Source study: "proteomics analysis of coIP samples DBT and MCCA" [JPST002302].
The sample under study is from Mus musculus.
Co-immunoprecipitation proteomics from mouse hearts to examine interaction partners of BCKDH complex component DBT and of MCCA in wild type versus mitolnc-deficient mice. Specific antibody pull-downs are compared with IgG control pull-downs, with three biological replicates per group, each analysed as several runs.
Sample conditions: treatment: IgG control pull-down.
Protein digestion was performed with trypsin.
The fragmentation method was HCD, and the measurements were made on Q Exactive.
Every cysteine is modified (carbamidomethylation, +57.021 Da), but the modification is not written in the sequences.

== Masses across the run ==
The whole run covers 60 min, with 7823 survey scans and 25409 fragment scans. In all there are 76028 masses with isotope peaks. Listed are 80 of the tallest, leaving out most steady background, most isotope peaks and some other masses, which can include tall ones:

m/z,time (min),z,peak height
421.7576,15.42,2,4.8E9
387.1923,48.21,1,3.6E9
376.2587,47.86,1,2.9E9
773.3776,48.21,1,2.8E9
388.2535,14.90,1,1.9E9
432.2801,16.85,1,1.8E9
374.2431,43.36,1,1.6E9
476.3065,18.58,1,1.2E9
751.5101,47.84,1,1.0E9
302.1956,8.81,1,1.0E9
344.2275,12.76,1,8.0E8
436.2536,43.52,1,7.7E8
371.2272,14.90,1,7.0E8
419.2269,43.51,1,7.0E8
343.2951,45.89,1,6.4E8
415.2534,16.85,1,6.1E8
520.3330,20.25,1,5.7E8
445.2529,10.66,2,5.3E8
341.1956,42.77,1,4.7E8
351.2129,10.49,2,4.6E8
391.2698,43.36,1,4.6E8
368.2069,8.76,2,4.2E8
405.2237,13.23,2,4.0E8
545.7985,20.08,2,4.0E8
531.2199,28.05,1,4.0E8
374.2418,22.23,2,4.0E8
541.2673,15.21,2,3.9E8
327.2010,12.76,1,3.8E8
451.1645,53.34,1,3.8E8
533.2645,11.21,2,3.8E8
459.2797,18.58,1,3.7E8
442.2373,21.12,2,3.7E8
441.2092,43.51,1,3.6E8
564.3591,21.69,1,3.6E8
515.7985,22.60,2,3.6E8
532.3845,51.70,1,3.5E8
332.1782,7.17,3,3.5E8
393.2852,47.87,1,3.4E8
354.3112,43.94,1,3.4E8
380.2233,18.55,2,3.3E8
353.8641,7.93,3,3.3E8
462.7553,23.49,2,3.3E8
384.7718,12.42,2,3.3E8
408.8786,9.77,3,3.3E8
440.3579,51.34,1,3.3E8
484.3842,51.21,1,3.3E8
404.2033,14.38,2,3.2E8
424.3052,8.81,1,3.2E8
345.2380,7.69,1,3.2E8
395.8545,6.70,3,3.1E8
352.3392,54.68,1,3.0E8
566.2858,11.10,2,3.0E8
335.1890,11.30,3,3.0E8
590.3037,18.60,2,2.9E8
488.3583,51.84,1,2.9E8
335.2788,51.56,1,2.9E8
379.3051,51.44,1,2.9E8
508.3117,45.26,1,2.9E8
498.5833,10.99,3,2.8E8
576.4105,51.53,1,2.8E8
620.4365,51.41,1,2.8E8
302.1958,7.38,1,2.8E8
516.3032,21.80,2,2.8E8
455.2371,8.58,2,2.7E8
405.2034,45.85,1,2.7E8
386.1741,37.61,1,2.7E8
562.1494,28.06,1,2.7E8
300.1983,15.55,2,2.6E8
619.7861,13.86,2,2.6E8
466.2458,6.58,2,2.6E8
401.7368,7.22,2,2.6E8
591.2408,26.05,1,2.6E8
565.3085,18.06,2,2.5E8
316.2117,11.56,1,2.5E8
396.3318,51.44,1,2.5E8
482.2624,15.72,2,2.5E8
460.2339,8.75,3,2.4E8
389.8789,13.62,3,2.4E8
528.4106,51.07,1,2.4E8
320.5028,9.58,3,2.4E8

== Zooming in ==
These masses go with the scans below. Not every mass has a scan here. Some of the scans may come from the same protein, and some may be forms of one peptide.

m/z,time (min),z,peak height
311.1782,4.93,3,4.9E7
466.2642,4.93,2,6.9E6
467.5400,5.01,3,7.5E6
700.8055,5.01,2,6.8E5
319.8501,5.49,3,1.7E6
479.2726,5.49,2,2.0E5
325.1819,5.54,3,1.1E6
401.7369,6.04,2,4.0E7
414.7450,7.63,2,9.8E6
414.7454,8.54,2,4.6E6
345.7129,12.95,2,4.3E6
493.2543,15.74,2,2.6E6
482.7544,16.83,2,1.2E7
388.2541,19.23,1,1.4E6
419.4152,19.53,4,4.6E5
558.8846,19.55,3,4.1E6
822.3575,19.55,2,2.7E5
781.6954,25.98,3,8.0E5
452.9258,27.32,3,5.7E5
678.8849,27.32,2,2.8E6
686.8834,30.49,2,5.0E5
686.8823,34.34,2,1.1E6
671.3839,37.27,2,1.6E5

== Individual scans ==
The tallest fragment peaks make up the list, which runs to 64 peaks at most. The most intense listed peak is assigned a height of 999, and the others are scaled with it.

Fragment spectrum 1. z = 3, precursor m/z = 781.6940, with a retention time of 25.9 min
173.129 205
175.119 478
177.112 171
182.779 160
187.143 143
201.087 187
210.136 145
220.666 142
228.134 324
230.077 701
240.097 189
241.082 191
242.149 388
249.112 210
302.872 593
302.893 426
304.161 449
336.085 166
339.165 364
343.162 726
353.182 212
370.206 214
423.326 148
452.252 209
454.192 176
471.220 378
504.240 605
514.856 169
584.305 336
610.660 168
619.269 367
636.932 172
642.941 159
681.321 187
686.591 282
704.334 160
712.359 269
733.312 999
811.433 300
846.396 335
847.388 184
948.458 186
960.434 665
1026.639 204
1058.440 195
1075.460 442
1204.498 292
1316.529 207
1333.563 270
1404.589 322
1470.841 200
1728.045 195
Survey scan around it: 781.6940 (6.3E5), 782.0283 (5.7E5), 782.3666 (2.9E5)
Sequence: NDLQLQVQAEQ[+0.9840]DNLNDAEER
Conf.: 0.98
From: Myosin-6 (Myh6, Q02566)
Peaks accounted for: {"733.312": "y6+", "343.162": "b3+", "230.077": "b2+", "960.434": "y8+", "504.240": "y4+", "175.119": "y1+", "304.161": "y2+", "1075.460": "y9+", "242.149": "internal-LQ", "471.220": "b4+", "619.269": "y5+", "584.305": "b5+", "846.396": "y7+", "228.134": "internal-QV", "1404.589": "y12+", "811.433": "b7+", "1204.498": "y10+", "1333.563": "y11+", "712.359": "b6+", "370.206": "internal-QLQ", "1316.529": "y11-NH3+", "1058.440": "y9-NH3+", "201.087": "internal-AE", "454.192": "b4-NH3+"}

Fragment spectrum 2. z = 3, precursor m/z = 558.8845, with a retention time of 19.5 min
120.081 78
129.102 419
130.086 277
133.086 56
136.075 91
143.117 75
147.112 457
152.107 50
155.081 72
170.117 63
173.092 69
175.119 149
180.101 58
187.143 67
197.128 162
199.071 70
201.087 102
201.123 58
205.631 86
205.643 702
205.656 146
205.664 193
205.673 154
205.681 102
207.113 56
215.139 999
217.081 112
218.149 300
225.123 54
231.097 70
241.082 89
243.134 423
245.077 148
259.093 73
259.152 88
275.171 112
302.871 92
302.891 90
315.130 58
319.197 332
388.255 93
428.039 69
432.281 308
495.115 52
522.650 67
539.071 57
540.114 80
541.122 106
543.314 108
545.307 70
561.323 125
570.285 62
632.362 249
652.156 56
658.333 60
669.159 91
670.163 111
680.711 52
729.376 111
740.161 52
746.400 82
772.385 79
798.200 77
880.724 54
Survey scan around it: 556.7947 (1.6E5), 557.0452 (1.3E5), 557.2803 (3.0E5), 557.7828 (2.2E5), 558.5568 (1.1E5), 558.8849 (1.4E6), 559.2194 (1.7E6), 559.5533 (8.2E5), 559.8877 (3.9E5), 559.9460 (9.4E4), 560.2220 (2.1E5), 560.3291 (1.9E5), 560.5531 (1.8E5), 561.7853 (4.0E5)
Sequence: LEDEEEMNAELTAK, carrying an iron(III) ion in place of three protons (+52.911 Da) at an undetermined site
Conf.: 0.90
From: Myosin-6 (Myh6, Q02566) (or a close relative)
Peaks accounted for: {"215.139": "a2+", "147.112": "y1+", "243.134": "b2+", "129.102": "y1-H2O+", "319.197": "y3+", "432.281": "y4+", "218.149": "y2+", "130.086": "y1-NH3+", "632.362": "y6+", "245.077": "internal-ED", "561.323": "y5+", "217.081": "internal-ED-CO", "729.376": "y7-NH3+", "543.314": "y5-H2O+", "201.087": "internal-AE", "669.159": "b5+", "241.082": "internal-EE-H2O", "746.400": "y7+", "540.114": "b4+", "798.200": "b6+", "259.093": "internal-EE", "155.081": "internal-TA-H2O", "231.097": "internal-EE-CO", "173.092": "internal-TA", "315.130": "internal-NAE", "201.123": "y2-NH3+", "225.123": "b2-H2O+"}

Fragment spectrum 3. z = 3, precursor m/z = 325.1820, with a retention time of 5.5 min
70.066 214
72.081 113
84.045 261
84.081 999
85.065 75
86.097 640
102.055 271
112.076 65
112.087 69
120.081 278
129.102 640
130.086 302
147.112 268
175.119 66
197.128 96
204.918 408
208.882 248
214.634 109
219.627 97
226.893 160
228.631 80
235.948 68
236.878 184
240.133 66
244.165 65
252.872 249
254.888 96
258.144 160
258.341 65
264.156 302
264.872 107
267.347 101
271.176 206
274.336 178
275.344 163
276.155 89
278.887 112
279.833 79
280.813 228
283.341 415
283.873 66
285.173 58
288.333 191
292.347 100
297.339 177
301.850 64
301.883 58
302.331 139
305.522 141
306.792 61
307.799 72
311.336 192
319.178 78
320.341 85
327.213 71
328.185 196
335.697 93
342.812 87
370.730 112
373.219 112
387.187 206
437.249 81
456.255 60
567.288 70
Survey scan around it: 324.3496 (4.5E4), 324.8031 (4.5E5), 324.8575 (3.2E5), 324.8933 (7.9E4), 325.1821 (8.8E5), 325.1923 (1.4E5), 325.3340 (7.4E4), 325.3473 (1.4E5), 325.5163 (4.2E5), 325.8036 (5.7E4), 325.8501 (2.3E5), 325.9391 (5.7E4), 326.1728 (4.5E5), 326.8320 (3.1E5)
Sequence: [+42.0106]-RKELEEK
Conf.: 0.70
Other possibilities: RK[+42.0106]ELEEK, 0.15; none of these, 0.15
From: Myosin-6 (Myh6, Q02566) (or a close relative), if the peptide is right
Fragments explained for the leading candidate: {"84.081": "imm K-NH3", "86.097": "imm L/I", "129.102": "y1-H2O+", "130.086": "y1-NH3+", "102.055": "imm E", "147.112": "y1+", "84.045": "imm E-H2O", "387.187": "y3-H2O+", "258.144": "y2-H2O+", "219.627": "b3-H2O++", "276.155": "y2+", "228.631": "b3++", "319.178": "prec-H2O+++", "327.213": "b2+", "112.087": "imm R-NH3", "456.255": "b3+", "285.173": "b4++"}

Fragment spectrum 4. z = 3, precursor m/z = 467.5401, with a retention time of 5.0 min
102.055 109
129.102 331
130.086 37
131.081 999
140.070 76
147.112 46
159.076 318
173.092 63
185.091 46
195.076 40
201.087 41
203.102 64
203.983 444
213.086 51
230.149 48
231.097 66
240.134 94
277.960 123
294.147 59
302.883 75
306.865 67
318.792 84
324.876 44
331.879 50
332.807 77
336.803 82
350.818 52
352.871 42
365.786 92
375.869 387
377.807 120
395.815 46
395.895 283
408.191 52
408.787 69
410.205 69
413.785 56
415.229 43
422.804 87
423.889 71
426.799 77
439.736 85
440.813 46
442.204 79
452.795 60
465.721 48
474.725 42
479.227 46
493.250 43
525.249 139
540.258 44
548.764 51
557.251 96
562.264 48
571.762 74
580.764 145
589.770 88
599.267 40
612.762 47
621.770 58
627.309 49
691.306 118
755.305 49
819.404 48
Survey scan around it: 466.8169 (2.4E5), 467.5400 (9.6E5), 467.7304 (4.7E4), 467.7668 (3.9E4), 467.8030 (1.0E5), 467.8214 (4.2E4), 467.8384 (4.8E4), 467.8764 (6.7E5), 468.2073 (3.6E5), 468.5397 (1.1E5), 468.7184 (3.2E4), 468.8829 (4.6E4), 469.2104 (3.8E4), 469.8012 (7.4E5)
Sequence: SAETEKEM[+15.9949]ANM[+15.9949]K
Conf.: 0.99
From: Myosin-6 (Myh6, Q02566) (or a close relative)
Peaks accounted for: {"131.081": "a2+", "129.102": "y1-H2O+", "159.076": "b2+", "525.249": "y9-CH4SO++", "691.306": "y6-CH4SO+", "102.055": "imm E", "557.251": "y9++", "589.770": "y10-CH4SO++", "442.204": "y7++", "410.205": "y7-CH4SO++", "294.147": "y2+", "621.770": "y10++", "408.191": "y3+", "755.305": "y6+", "562.264": "y5-CH4SO+", "819.404": "y7-CH4SO+", "230.149": "y2-CH4SO+", "612.762": "y10-H2O++", "147.112": "y1+", "479.227": "y4+", "415.229": "y4-CH4SO+", "130.086": "y1-NH3+"}

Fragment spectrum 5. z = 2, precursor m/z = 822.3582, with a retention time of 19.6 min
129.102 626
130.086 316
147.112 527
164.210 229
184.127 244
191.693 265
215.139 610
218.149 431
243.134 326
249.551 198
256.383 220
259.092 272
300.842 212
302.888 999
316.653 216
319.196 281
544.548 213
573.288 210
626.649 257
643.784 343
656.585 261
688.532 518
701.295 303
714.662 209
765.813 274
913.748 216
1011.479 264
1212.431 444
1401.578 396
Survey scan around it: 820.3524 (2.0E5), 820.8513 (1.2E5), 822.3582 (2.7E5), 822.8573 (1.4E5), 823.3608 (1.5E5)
Sequence: LEDEEEMNAELTAK + a sodium ion in place of a proton (+21.982 Da) (site open)
Conf.: 0.40
Other possibilities: none of these, 0.60
From: Myosin-6 (Myh6, Q02566) (or a close relative), if the peptide is right
Peaks accounted for: {"129.102": "y1-H2O+", "215.139": "a2+", "147.112": "y1+", "1212.431": "b10+", "218.149": "y2+", "1401.578": "y12+", "243.134": "b2+", "130.086": "y1-NH3+", "701.295": "y12++", "319.196": "y3+", "765.813": "y13++"}

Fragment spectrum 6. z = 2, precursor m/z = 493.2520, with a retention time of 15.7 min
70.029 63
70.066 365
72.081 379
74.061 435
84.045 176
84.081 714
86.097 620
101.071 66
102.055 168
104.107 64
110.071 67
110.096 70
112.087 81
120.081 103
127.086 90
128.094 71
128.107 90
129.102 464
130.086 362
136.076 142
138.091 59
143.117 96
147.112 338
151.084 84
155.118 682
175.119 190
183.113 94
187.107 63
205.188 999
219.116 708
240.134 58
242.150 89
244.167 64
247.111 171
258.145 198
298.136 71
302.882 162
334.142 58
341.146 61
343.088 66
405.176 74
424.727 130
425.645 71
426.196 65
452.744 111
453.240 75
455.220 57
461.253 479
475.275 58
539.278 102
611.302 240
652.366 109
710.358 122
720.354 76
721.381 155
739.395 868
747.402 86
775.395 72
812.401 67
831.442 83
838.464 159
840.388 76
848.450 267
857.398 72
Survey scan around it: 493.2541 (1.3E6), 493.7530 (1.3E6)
Sequence: M[+15.9949]VSLLQEK + a sodium ion in place of a proton (+21.982 Da) (site open)
Conf.: 0.90
From: Myosin-6 (Myh6, Q02566) (or a close relative)
Peaks accounted for: {"739.395": "y6+", "84.081": "imm K-NH3", "219.116": "a2+", "86.097": "imm L/I", "461.253": "prec-CH4SO++", "129.102": "y1-H2O+", "72.081": "imm V", "130.086": "y1-NH3+", "147.112": "y1+", "84.045": "imm Q-NH3", "247.111": "b2+", "838.464": "y7+", "721.381": "y6-H2O+", "652.366": "y5+", "539.278": "y4+", "183.113": "b2-CH4SO+", "775.395": "b7-CH4SO+", "298.136": "y2+", "101.071": "imm Q", "426.196": "y3+", "334.142": "b3+"}

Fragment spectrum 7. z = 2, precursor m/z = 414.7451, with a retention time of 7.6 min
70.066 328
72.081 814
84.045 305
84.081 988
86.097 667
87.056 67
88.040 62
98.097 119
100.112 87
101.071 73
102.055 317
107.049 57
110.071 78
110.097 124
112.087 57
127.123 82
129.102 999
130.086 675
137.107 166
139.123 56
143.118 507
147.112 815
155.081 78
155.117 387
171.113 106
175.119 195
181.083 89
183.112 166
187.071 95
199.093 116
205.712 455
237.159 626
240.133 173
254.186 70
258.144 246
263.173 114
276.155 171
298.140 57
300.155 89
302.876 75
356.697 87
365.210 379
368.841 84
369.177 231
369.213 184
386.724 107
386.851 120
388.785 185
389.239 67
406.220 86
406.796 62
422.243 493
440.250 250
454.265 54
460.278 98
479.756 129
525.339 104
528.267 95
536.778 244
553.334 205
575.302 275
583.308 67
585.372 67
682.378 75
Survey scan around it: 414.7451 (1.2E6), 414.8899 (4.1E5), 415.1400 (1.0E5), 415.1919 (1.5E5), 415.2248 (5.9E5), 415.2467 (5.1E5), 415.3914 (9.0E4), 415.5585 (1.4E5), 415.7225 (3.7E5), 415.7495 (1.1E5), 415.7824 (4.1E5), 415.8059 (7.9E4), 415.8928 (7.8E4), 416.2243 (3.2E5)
Sequence: [+26.0157]-VKDALEK
Conf.: 0.85
Other possibilities: none of these, 0.15
From: Myosin-6 (Myh6, Q02566) (or a close relative)
Peaks accounted for: {"129.102": "y1-H2O+", "84.081": "imm K-NH3", "147.112": "y1+", "72.081": "imm V", "130.086": "y1-NH3+", "86.097": "imm L/I", "237.159": "b2-NH3+", "422.243": "b4-H2O+", "102.055": "imm E", "84.045": "imm E-H2O", "575.302": "y5+", "440.250": "b4+", "258.144": "y2-H2O+", "553.334": "b5+", "369.213": "b3+", "276.155": "y2+", "98.097": "a1+", "525.339": "a5+", "460.278": "y4+", "187.071": "internal-DA", "300.155": "internal-DAL", "682.378": "b6+", "254.186": "b2+", "389.239": "y3+", "88.040": "imm D"}

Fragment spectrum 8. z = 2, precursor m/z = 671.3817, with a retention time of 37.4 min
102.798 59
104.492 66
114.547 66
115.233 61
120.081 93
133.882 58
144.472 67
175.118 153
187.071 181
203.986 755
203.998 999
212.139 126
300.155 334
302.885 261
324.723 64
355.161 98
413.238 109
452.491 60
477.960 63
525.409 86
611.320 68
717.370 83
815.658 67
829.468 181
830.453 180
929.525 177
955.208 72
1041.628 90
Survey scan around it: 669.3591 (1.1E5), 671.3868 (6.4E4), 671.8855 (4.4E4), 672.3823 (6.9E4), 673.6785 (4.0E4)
Sequence: DALLVIQ[+0.9840]WNIR
Conf.: 0.65
Other possibilities: DALLVIQWN[+0.9840]IR, 0.30
From: Myosin-6 (Myh6, Q02566)
Fragments explained for the leading candidate: {"300.155": "b3+", "187.071": "b2+", "830.453": "y6+", "929.525": "y7+", "175.118": "y1+", "413.238": "b4+", "717.370": "y5+"}

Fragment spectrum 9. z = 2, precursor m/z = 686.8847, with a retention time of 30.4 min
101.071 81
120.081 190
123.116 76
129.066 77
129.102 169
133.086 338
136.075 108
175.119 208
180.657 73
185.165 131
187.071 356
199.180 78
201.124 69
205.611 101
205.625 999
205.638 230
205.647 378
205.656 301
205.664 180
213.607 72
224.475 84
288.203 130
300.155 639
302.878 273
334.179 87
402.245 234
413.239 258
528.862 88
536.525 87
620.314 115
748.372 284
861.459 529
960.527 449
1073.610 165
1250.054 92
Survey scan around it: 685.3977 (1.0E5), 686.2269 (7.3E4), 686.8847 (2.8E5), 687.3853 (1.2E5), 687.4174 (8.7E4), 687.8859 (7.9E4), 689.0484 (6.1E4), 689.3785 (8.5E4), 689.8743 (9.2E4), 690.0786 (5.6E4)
Sequence: DALLVIQW[+31.9898]NIR
Conf.: 0.90
From: Myosin-6 (Myh6, Q02566)
Peaks accounted for: {"300.155": "b3+", "861.459": "y6+", "960.527": "y7+", "187.071": "b2+", "748.372": "y5+", "413.239": "b4+", "402.245": "y3+", "175.119": "y1+", "1073.610": "y8+", "288.203": "y2+", "620.314": "y4+", "101.071": "imm Q"}

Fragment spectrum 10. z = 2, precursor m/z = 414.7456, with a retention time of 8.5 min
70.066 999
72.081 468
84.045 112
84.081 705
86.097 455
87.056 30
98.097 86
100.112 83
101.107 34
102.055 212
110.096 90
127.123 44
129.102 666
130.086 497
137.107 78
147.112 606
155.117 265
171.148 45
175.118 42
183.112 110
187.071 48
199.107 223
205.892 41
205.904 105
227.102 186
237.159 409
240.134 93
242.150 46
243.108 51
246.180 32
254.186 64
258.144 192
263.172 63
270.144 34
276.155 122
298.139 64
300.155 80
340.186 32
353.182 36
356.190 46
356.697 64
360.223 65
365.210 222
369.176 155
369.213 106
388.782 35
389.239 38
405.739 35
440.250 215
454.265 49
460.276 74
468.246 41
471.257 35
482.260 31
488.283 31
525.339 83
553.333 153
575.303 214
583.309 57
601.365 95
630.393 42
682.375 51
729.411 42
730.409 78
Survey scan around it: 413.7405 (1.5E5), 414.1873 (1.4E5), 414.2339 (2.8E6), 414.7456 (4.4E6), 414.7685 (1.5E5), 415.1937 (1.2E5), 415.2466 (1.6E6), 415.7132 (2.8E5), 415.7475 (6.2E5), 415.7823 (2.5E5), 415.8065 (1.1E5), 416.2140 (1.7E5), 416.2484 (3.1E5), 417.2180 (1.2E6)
Sequence: none found

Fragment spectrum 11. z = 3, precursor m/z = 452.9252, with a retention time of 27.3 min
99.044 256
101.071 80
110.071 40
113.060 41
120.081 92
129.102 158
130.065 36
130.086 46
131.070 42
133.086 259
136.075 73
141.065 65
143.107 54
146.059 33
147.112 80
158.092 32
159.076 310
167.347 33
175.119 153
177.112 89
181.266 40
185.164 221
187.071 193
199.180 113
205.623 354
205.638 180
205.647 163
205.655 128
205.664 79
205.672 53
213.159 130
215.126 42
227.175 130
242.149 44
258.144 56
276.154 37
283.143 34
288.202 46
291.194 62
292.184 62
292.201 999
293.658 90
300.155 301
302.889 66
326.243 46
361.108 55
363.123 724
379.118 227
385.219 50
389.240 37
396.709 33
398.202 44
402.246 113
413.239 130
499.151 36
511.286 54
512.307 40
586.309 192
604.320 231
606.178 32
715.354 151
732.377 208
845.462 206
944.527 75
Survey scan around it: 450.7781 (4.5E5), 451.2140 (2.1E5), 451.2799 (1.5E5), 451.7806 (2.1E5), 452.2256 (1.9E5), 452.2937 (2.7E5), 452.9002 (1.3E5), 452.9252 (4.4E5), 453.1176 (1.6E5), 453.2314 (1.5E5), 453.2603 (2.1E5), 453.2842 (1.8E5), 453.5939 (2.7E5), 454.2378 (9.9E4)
Against scan 9, this peptide measures about 16.00 Da lighter. Shared peaks include scan 9's b2+, b3+, b4+, y1+, y2+ and y3+. Moved by the same mass: that scan's y4+ to 604.320, y5+ to 732.377, y6+ to 845.462, y7+ to 944.527.
Sequence: DALLVIQW[+15.9949]NIR
Conf.: 0.90
From: Myosin-6 (Myh6, Q02566)
Peaks accounted for: {"159.076": "a2+", "300.155": "b3+", "604.320": "y4+", "732.377": "y5+", "845.462": "y6+", "187.071": "b2+", "586.309": "y4-H2O+", "175.119": "y1+", "715.354": "y5-NH3+", "413.239": "b4+", "402.246": "y3+", "101.071": "imm Q", "944.527": "y7+", "385.219": "y3-NH3+", "326.243": "internal-LLV", "288.202": "y2+", "512.307": "b5+", "158.092": "y1-NH3+"}

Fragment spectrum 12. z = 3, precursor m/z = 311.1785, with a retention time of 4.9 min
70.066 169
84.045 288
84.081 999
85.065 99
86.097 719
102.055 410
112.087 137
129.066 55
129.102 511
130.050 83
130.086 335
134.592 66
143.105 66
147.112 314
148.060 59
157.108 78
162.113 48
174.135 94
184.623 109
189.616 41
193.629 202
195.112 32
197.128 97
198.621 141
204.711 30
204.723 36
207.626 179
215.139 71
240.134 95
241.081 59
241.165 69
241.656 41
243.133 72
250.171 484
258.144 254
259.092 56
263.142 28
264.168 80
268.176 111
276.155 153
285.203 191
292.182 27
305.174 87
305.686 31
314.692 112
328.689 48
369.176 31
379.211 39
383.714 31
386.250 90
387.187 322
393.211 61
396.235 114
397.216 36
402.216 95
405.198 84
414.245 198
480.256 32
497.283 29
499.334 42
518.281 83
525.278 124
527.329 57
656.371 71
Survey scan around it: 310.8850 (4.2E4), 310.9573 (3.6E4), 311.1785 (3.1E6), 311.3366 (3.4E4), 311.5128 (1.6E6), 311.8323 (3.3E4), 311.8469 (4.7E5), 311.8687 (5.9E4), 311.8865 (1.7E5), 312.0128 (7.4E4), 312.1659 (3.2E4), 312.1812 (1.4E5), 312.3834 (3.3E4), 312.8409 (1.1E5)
Sequence: RKELEEK
Conf.: 0.98
From: Myosin-6 (Myh6, Q02566) (or a close relative)
Peaks accounted for: {"84.081": "imm K-NH3", "86.097": "imm L/I", "129.102": "y1-H2O+", "102.055": "imm E", "130.086": "y1-NH3+", "387.187": "y3-H2O+", "147.112": "y1+", "84.045": "imm E-H2O", "258.144": "y2-H2O+", "414.245": "b3+", "285.203": "b2+", "207.626": "b3++", "276.155": "y2+", "198.621": "b3-H2O++", "112.087": "imm R-NH3", "396.235": "b3-H2O+", "268.176": "b2-NH3+", "386.250": "a3+", "305.174": "prec-H2O+++", "405.198": "y3+", "518.281": "y4+", "264.168": "b4++", "243.133": "internal-EL", "656.371": "b5+", "215.139": "internal-EL-CO", "143.105": "b2++", "134.592": "b2-NH3++", "393.211": "b6++", "241.081": "internal-EE-H2O", "527.329": "b4+", "259.092": "internal-EE", "328.689": "b5++", "499.334": "a4+", "379.211": "y6-H2O++", "397.216": "b3-NH3+"}

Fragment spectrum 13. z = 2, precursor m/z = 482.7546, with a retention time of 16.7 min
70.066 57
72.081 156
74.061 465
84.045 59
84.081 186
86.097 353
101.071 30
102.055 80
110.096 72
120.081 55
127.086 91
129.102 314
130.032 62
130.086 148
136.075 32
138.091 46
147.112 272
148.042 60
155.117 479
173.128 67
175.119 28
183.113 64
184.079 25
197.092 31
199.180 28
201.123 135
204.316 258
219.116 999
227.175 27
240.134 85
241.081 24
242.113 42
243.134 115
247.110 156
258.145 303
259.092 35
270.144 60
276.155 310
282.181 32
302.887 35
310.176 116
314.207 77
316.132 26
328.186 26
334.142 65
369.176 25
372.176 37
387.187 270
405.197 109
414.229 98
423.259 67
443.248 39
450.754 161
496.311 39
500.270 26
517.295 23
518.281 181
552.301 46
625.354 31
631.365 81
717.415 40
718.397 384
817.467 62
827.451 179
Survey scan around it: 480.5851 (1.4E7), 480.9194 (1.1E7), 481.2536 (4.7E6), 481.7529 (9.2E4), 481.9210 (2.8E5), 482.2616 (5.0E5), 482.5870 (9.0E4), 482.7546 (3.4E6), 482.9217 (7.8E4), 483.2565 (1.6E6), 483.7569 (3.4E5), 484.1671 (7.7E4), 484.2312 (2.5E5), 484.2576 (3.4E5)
Relative to scan 6, the neutral mass is about 20.99 Da lighter. The peaks in common include scan 6's b2+, b3+ and y1+. Moved by the same mass: that scan's y3+ to 405.197, y4+ to 518.281, y5+ to 631.365, y6+ to 718.397, y7+ to 817.467.
Sequence: M[+15.9949]VSLLQ[+0.9840]EK
Conf.: 0.99
From: Myosin-6 (Myh6, Q02566) (or a close relative)
Peaks accounted for: {"219.116": "a2+", "718.397": "y6+", "86.097": "imm L/I", "129.102": "y1-H2O+", "276.155": "y2+", "258.145": "y2-H2O+", "147.112": "y1+", "387.187": "y3-H2O+", "84.081": "imm K-NH3", "518.281": "y4+", "450.754": "prec-CH4SO++", "72.081": "imm V", "247.110": "b2+", "130.086": "y1-NH3+", "201.123": "internal-SL", "243.134": "internal-LQ[+0.9840]", "405.197": "y3+", "631.365": "y5+", "102.055": "imm E", "314.207": "internal-SLL", "173.128": "internal-SL-CO", "334.142": "b3+", "183.113": "b2-CH4SO+", "817.467": "y7+", "270.144": "b3-CH4SO+", "84.045": "imm E-H2O", "443.248": "internal-SLLQ[+0.9840]", "496.311": "b5-CH4SO+", "372.176": "internal-LQ[+0.9840]E", "259.092": "internal-Q[+0.9840]E", "625.354": "b6-CH4SO+", "199.180": "internal-LL-CO", "227.175": "internal-LL", "316.132": "b3-H2O+", "500.270": "y4-H2O+", "241.081": "internal-Q[+0.9840]E-H2O"}

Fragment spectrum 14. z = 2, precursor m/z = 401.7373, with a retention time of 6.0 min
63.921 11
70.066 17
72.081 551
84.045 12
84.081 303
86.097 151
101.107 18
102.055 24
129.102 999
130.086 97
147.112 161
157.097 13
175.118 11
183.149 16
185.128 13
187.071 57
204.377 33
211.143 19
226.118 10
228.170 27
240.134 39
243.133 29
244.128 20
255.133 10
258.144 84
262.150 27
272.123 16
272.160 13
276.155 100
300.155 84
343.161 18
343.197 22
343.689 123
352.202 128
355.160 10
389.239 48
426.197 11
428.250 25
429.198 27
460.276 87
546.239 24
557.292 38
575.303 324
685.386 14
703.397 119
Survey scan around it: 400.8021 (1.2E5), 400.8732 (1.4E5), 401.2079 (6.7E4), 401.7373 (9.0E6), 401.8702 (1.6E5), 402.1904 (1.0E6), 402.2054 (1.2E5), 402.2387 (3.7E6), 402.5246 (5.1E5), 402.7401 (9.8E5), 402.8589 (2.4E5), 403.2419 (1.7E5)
Relative to scan 7, the neutral mass is about 26.02 Da lighter. Recurring here: that scan's y1+, y2+, y3+, y4+ and y5+. Moved by the same mass: scan 7's b2+ to 228.170, b3+ to 343.197.
Sequence: VKDALEK
Conf.: 0.99
From: Myosin-6 (Myh6, Q02566) (or a close relative)
Peaks accounted for: {"129.102": "y1-H2O+", "72.081": "imm V", "575.303": "y5+", "84.081": "imm K-NH3", "147.112": "y1+", "86.097": "imm L/I", "352.202": "y6++", "343.689": "y6-NH3++", "703.397": "y6+", "276.155": "y2+", "130.086": "y1-NH3+", "460.276": "y4+", "258.144": "y2-H2O+", "300.155": "internal-DAL", "187.071": "internal-DA", "389.239": "y3+", "557.292": "y5-H2O+", "243.133": "internal-LE", "429.198": "internal-DALE", "228.170": "b2+", "428.250": "internal-KDAL", "102.055": "imm E", "343.197": "b3+", "244.128": "internal-KD", "211.143": "b2-NH3+", "101.107": "imm K", "685.386": "y6-H2O+", "185.128": "internal-AL", "84.045": "imm E-H2O"}

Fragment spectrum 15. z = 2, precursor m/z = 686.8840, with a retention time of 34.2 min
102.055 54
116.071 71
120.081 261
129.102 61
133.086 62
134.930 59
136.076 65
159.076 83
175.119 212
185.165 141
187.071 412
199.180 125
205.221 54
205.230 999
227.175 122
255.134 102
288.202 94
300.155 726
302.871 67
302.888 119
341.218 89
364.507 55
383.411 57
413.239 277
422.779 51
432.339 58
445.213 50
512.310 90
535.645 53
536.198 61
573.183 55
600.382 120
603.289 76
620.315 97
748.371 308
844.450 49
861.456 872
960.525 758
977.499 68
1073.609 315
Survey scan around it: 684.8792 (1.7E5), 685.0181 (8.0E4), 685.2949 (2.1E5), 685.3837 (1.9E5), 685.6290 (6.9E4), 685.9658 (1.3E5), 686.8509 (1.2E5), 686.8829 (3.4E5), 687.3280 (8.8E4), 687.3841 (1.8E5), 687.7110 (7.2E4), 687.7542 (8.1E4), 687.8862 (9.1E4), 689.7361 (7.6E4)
Same precursor as scan 9, but 4 min later. Shared peaks include scan 9's b4+, y1+, y2+, y4+, y5+, y6+, y7+ and y8+.
Sequence: DALLVIQW[+31.9898]NIR
Conf.: 0.90
From: Myosin-6 (Myh6, Q02566)
Peaks accounted for: {"861.456": "y6+", "960.525": "y7+", "300.155": "b3+", "187.071": "b2+", "1073.609": "y8+", "748.371": "y5+", "413.239": "b4+", "175.119": "y1+", "199.180": "internal-LL-CO", "227.175": "internal-LL", "620.315": "y4+", "288.202": "y2+", "512.310": "b5+", "341.218": "internal-VIQ", "159.076": "a2+", "603.289": "y4-NH3+"}

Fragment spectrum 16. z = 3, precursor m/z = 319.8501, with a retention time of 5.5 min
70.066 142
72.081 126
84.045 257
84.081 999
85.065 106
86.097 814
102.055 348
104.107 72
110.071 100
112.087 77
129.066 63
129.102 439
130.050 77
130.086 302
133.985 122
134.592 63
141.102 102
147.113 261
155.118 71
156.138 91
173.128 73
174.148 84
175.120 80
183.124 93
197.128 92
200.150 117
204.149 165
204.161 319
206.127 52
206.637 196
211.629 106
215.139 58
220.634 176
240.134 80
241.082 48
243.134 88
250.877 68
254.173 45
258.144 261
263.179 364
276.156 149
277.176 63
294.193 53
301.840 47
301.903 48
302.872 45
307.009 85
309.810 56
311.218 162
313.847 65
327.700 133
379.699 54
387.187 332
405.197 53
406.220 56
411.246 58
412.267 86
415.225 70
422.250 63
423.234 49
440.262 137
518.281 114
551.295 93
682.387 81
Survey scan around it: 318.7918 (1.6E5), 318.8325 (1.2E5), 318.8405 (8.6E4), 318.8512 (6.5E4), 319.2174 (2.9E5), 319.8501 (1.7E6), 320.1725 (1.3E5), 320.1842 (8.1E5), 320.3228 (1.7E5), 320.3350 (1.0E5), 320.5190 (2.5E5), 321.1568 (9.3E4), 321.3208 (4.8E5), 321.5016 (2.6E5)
Relative to scan 12, this peptide measures about 26.01 Da heavier. The peaks in common include scan 12's y1+, y2+, y3+ and y4+. Shifted by that mass, divided by the ion's charge: that scan's b2+ to 311.218, b3+ to 440.262, b3++ to 220.634, b4++ to 277.176, b5+ to 682.387.
Sequence: [+26.0157]-RKELEEK
Conf.: 0.90
From: Myosin-6 (Myh6, Q02566) (or a close relative)
Peaks accounted for: {"84.081": "imm K-NH3", "86.097": "imm L/I", "129.102": "y1-H2O+", "102.055": "imm E", "387.187": "y3-H2O+", "130.086": "y1-NH3+", "147.113": "y1+", "258.144": "y2-H2O+", "84.045": "imm E-H2O", "220.634": "b3++", "311.218": "b2+", "276.156": "y2+", "440.262": "b3+", "518.281": "y4+", "211.629": "b3-H2O++", "183.124": "b1+", "412.267": "a3+", "682.387": "b5+", "112.087": "imm R-NH3", "313.847": "prec-H2O+++", "277.176": "b4++", "422.250": "b3-H2O+", "406.220": "b6++", "379.699": "y6-NH3++", "294.193": "b2-NH3+", "405.197": "y3+", "423.234": "b3-NH3+"}

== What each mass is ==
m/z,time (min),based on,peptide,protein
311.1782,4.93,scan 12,RKELEEK,Myh6 (or a close relative)
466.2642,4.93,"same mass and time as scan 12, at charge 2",RKELEEK,Myh6 (or a close relative)
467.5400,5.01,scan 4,SAETEKEM[+15.9949]ANM[+15.9949]K,Myh6 (or a close relative)
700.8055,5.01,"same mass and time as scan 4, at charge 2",SAETEKEM[+15.9949]ANM[+15.9949]K,Myh6 (or a close relative)
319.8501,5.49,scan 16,[+26.0157]-RKELEEK,Myh6 (or a close relative)
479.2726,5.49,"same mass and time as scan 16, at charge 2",[+26.0157]-RKELEEK,Myh6 (or a close relative)
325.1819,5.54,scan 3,[+42.0106]-RKELEEK (uncertain),"Myh6 (or a close relative), if the peptide is right"
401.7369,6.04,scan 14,VKDALEK,Myh6 (or a close relative)
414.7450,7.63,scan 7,[+26.0157]-VKDALEK,Myh6 (or a close relative)
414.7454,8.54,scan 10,no label,-
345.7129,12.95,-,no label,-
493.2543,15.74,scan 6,M[+15.9949]VSLLQEK with a sodium ion in place of a proton (+21.982 Da); the site is not settled,Myh6 (or a close relative)
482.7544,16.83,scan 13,M[+15.9949]VSLLQ[+0.9840]EK,Myh6 (or a close relative)
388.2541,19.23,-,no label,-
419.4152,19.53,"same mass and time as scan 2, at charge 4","LEDEEEMNAELTAK and an iron(III) ion in place of three protons (+52.911 Da), position not fixed by the fragments",Myh6 (or a close relative)
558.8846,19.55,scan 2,"LEDEEEMNAELTAK and an iron(III) ion in place of three protons (+52.911 Da), position not fixed by the fragments",Myh6 (or a close relative)
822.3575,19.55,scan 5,LEDEEEMNAELTAK with a sodium ion in place of a proton (+21.982 Da) (unlocalised) (only a guess),"Myh6 (or a close relative), if the peptide is right"
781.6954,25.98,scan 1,NDLQLQVQAEQ[+0.9840]DNLNDAEER,Myh6
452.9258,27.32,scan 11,DALLVIQW[+15.9949]NIR,Myh6
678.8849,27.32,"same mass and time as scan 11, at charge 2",DALLVIQW[+15.9949]NIR,Myh6
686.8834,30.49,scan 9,DALLVIQW[+31.9898]NIR,Myh6
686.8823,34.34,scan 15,DALLVIQW[+31.9898]NIR,Myh6
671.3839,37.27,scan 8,DALLVIQ[+0.9840]WNIR (site uncertain),Myh6

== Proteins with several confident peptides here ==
- Scans 1, 2, 4, 6, 7, 8, 9, 11, 12, 13, 14, 15 and 16: 7 peptides of Myosin-6 (Myh6, Q02566). These scans cover residues 811-821, 844-855, 861-867, 872-906 and 928-941 of its 1938 residues. 5 of the peptides could also come from a close relative. Scans 3 and 5 may belong here too.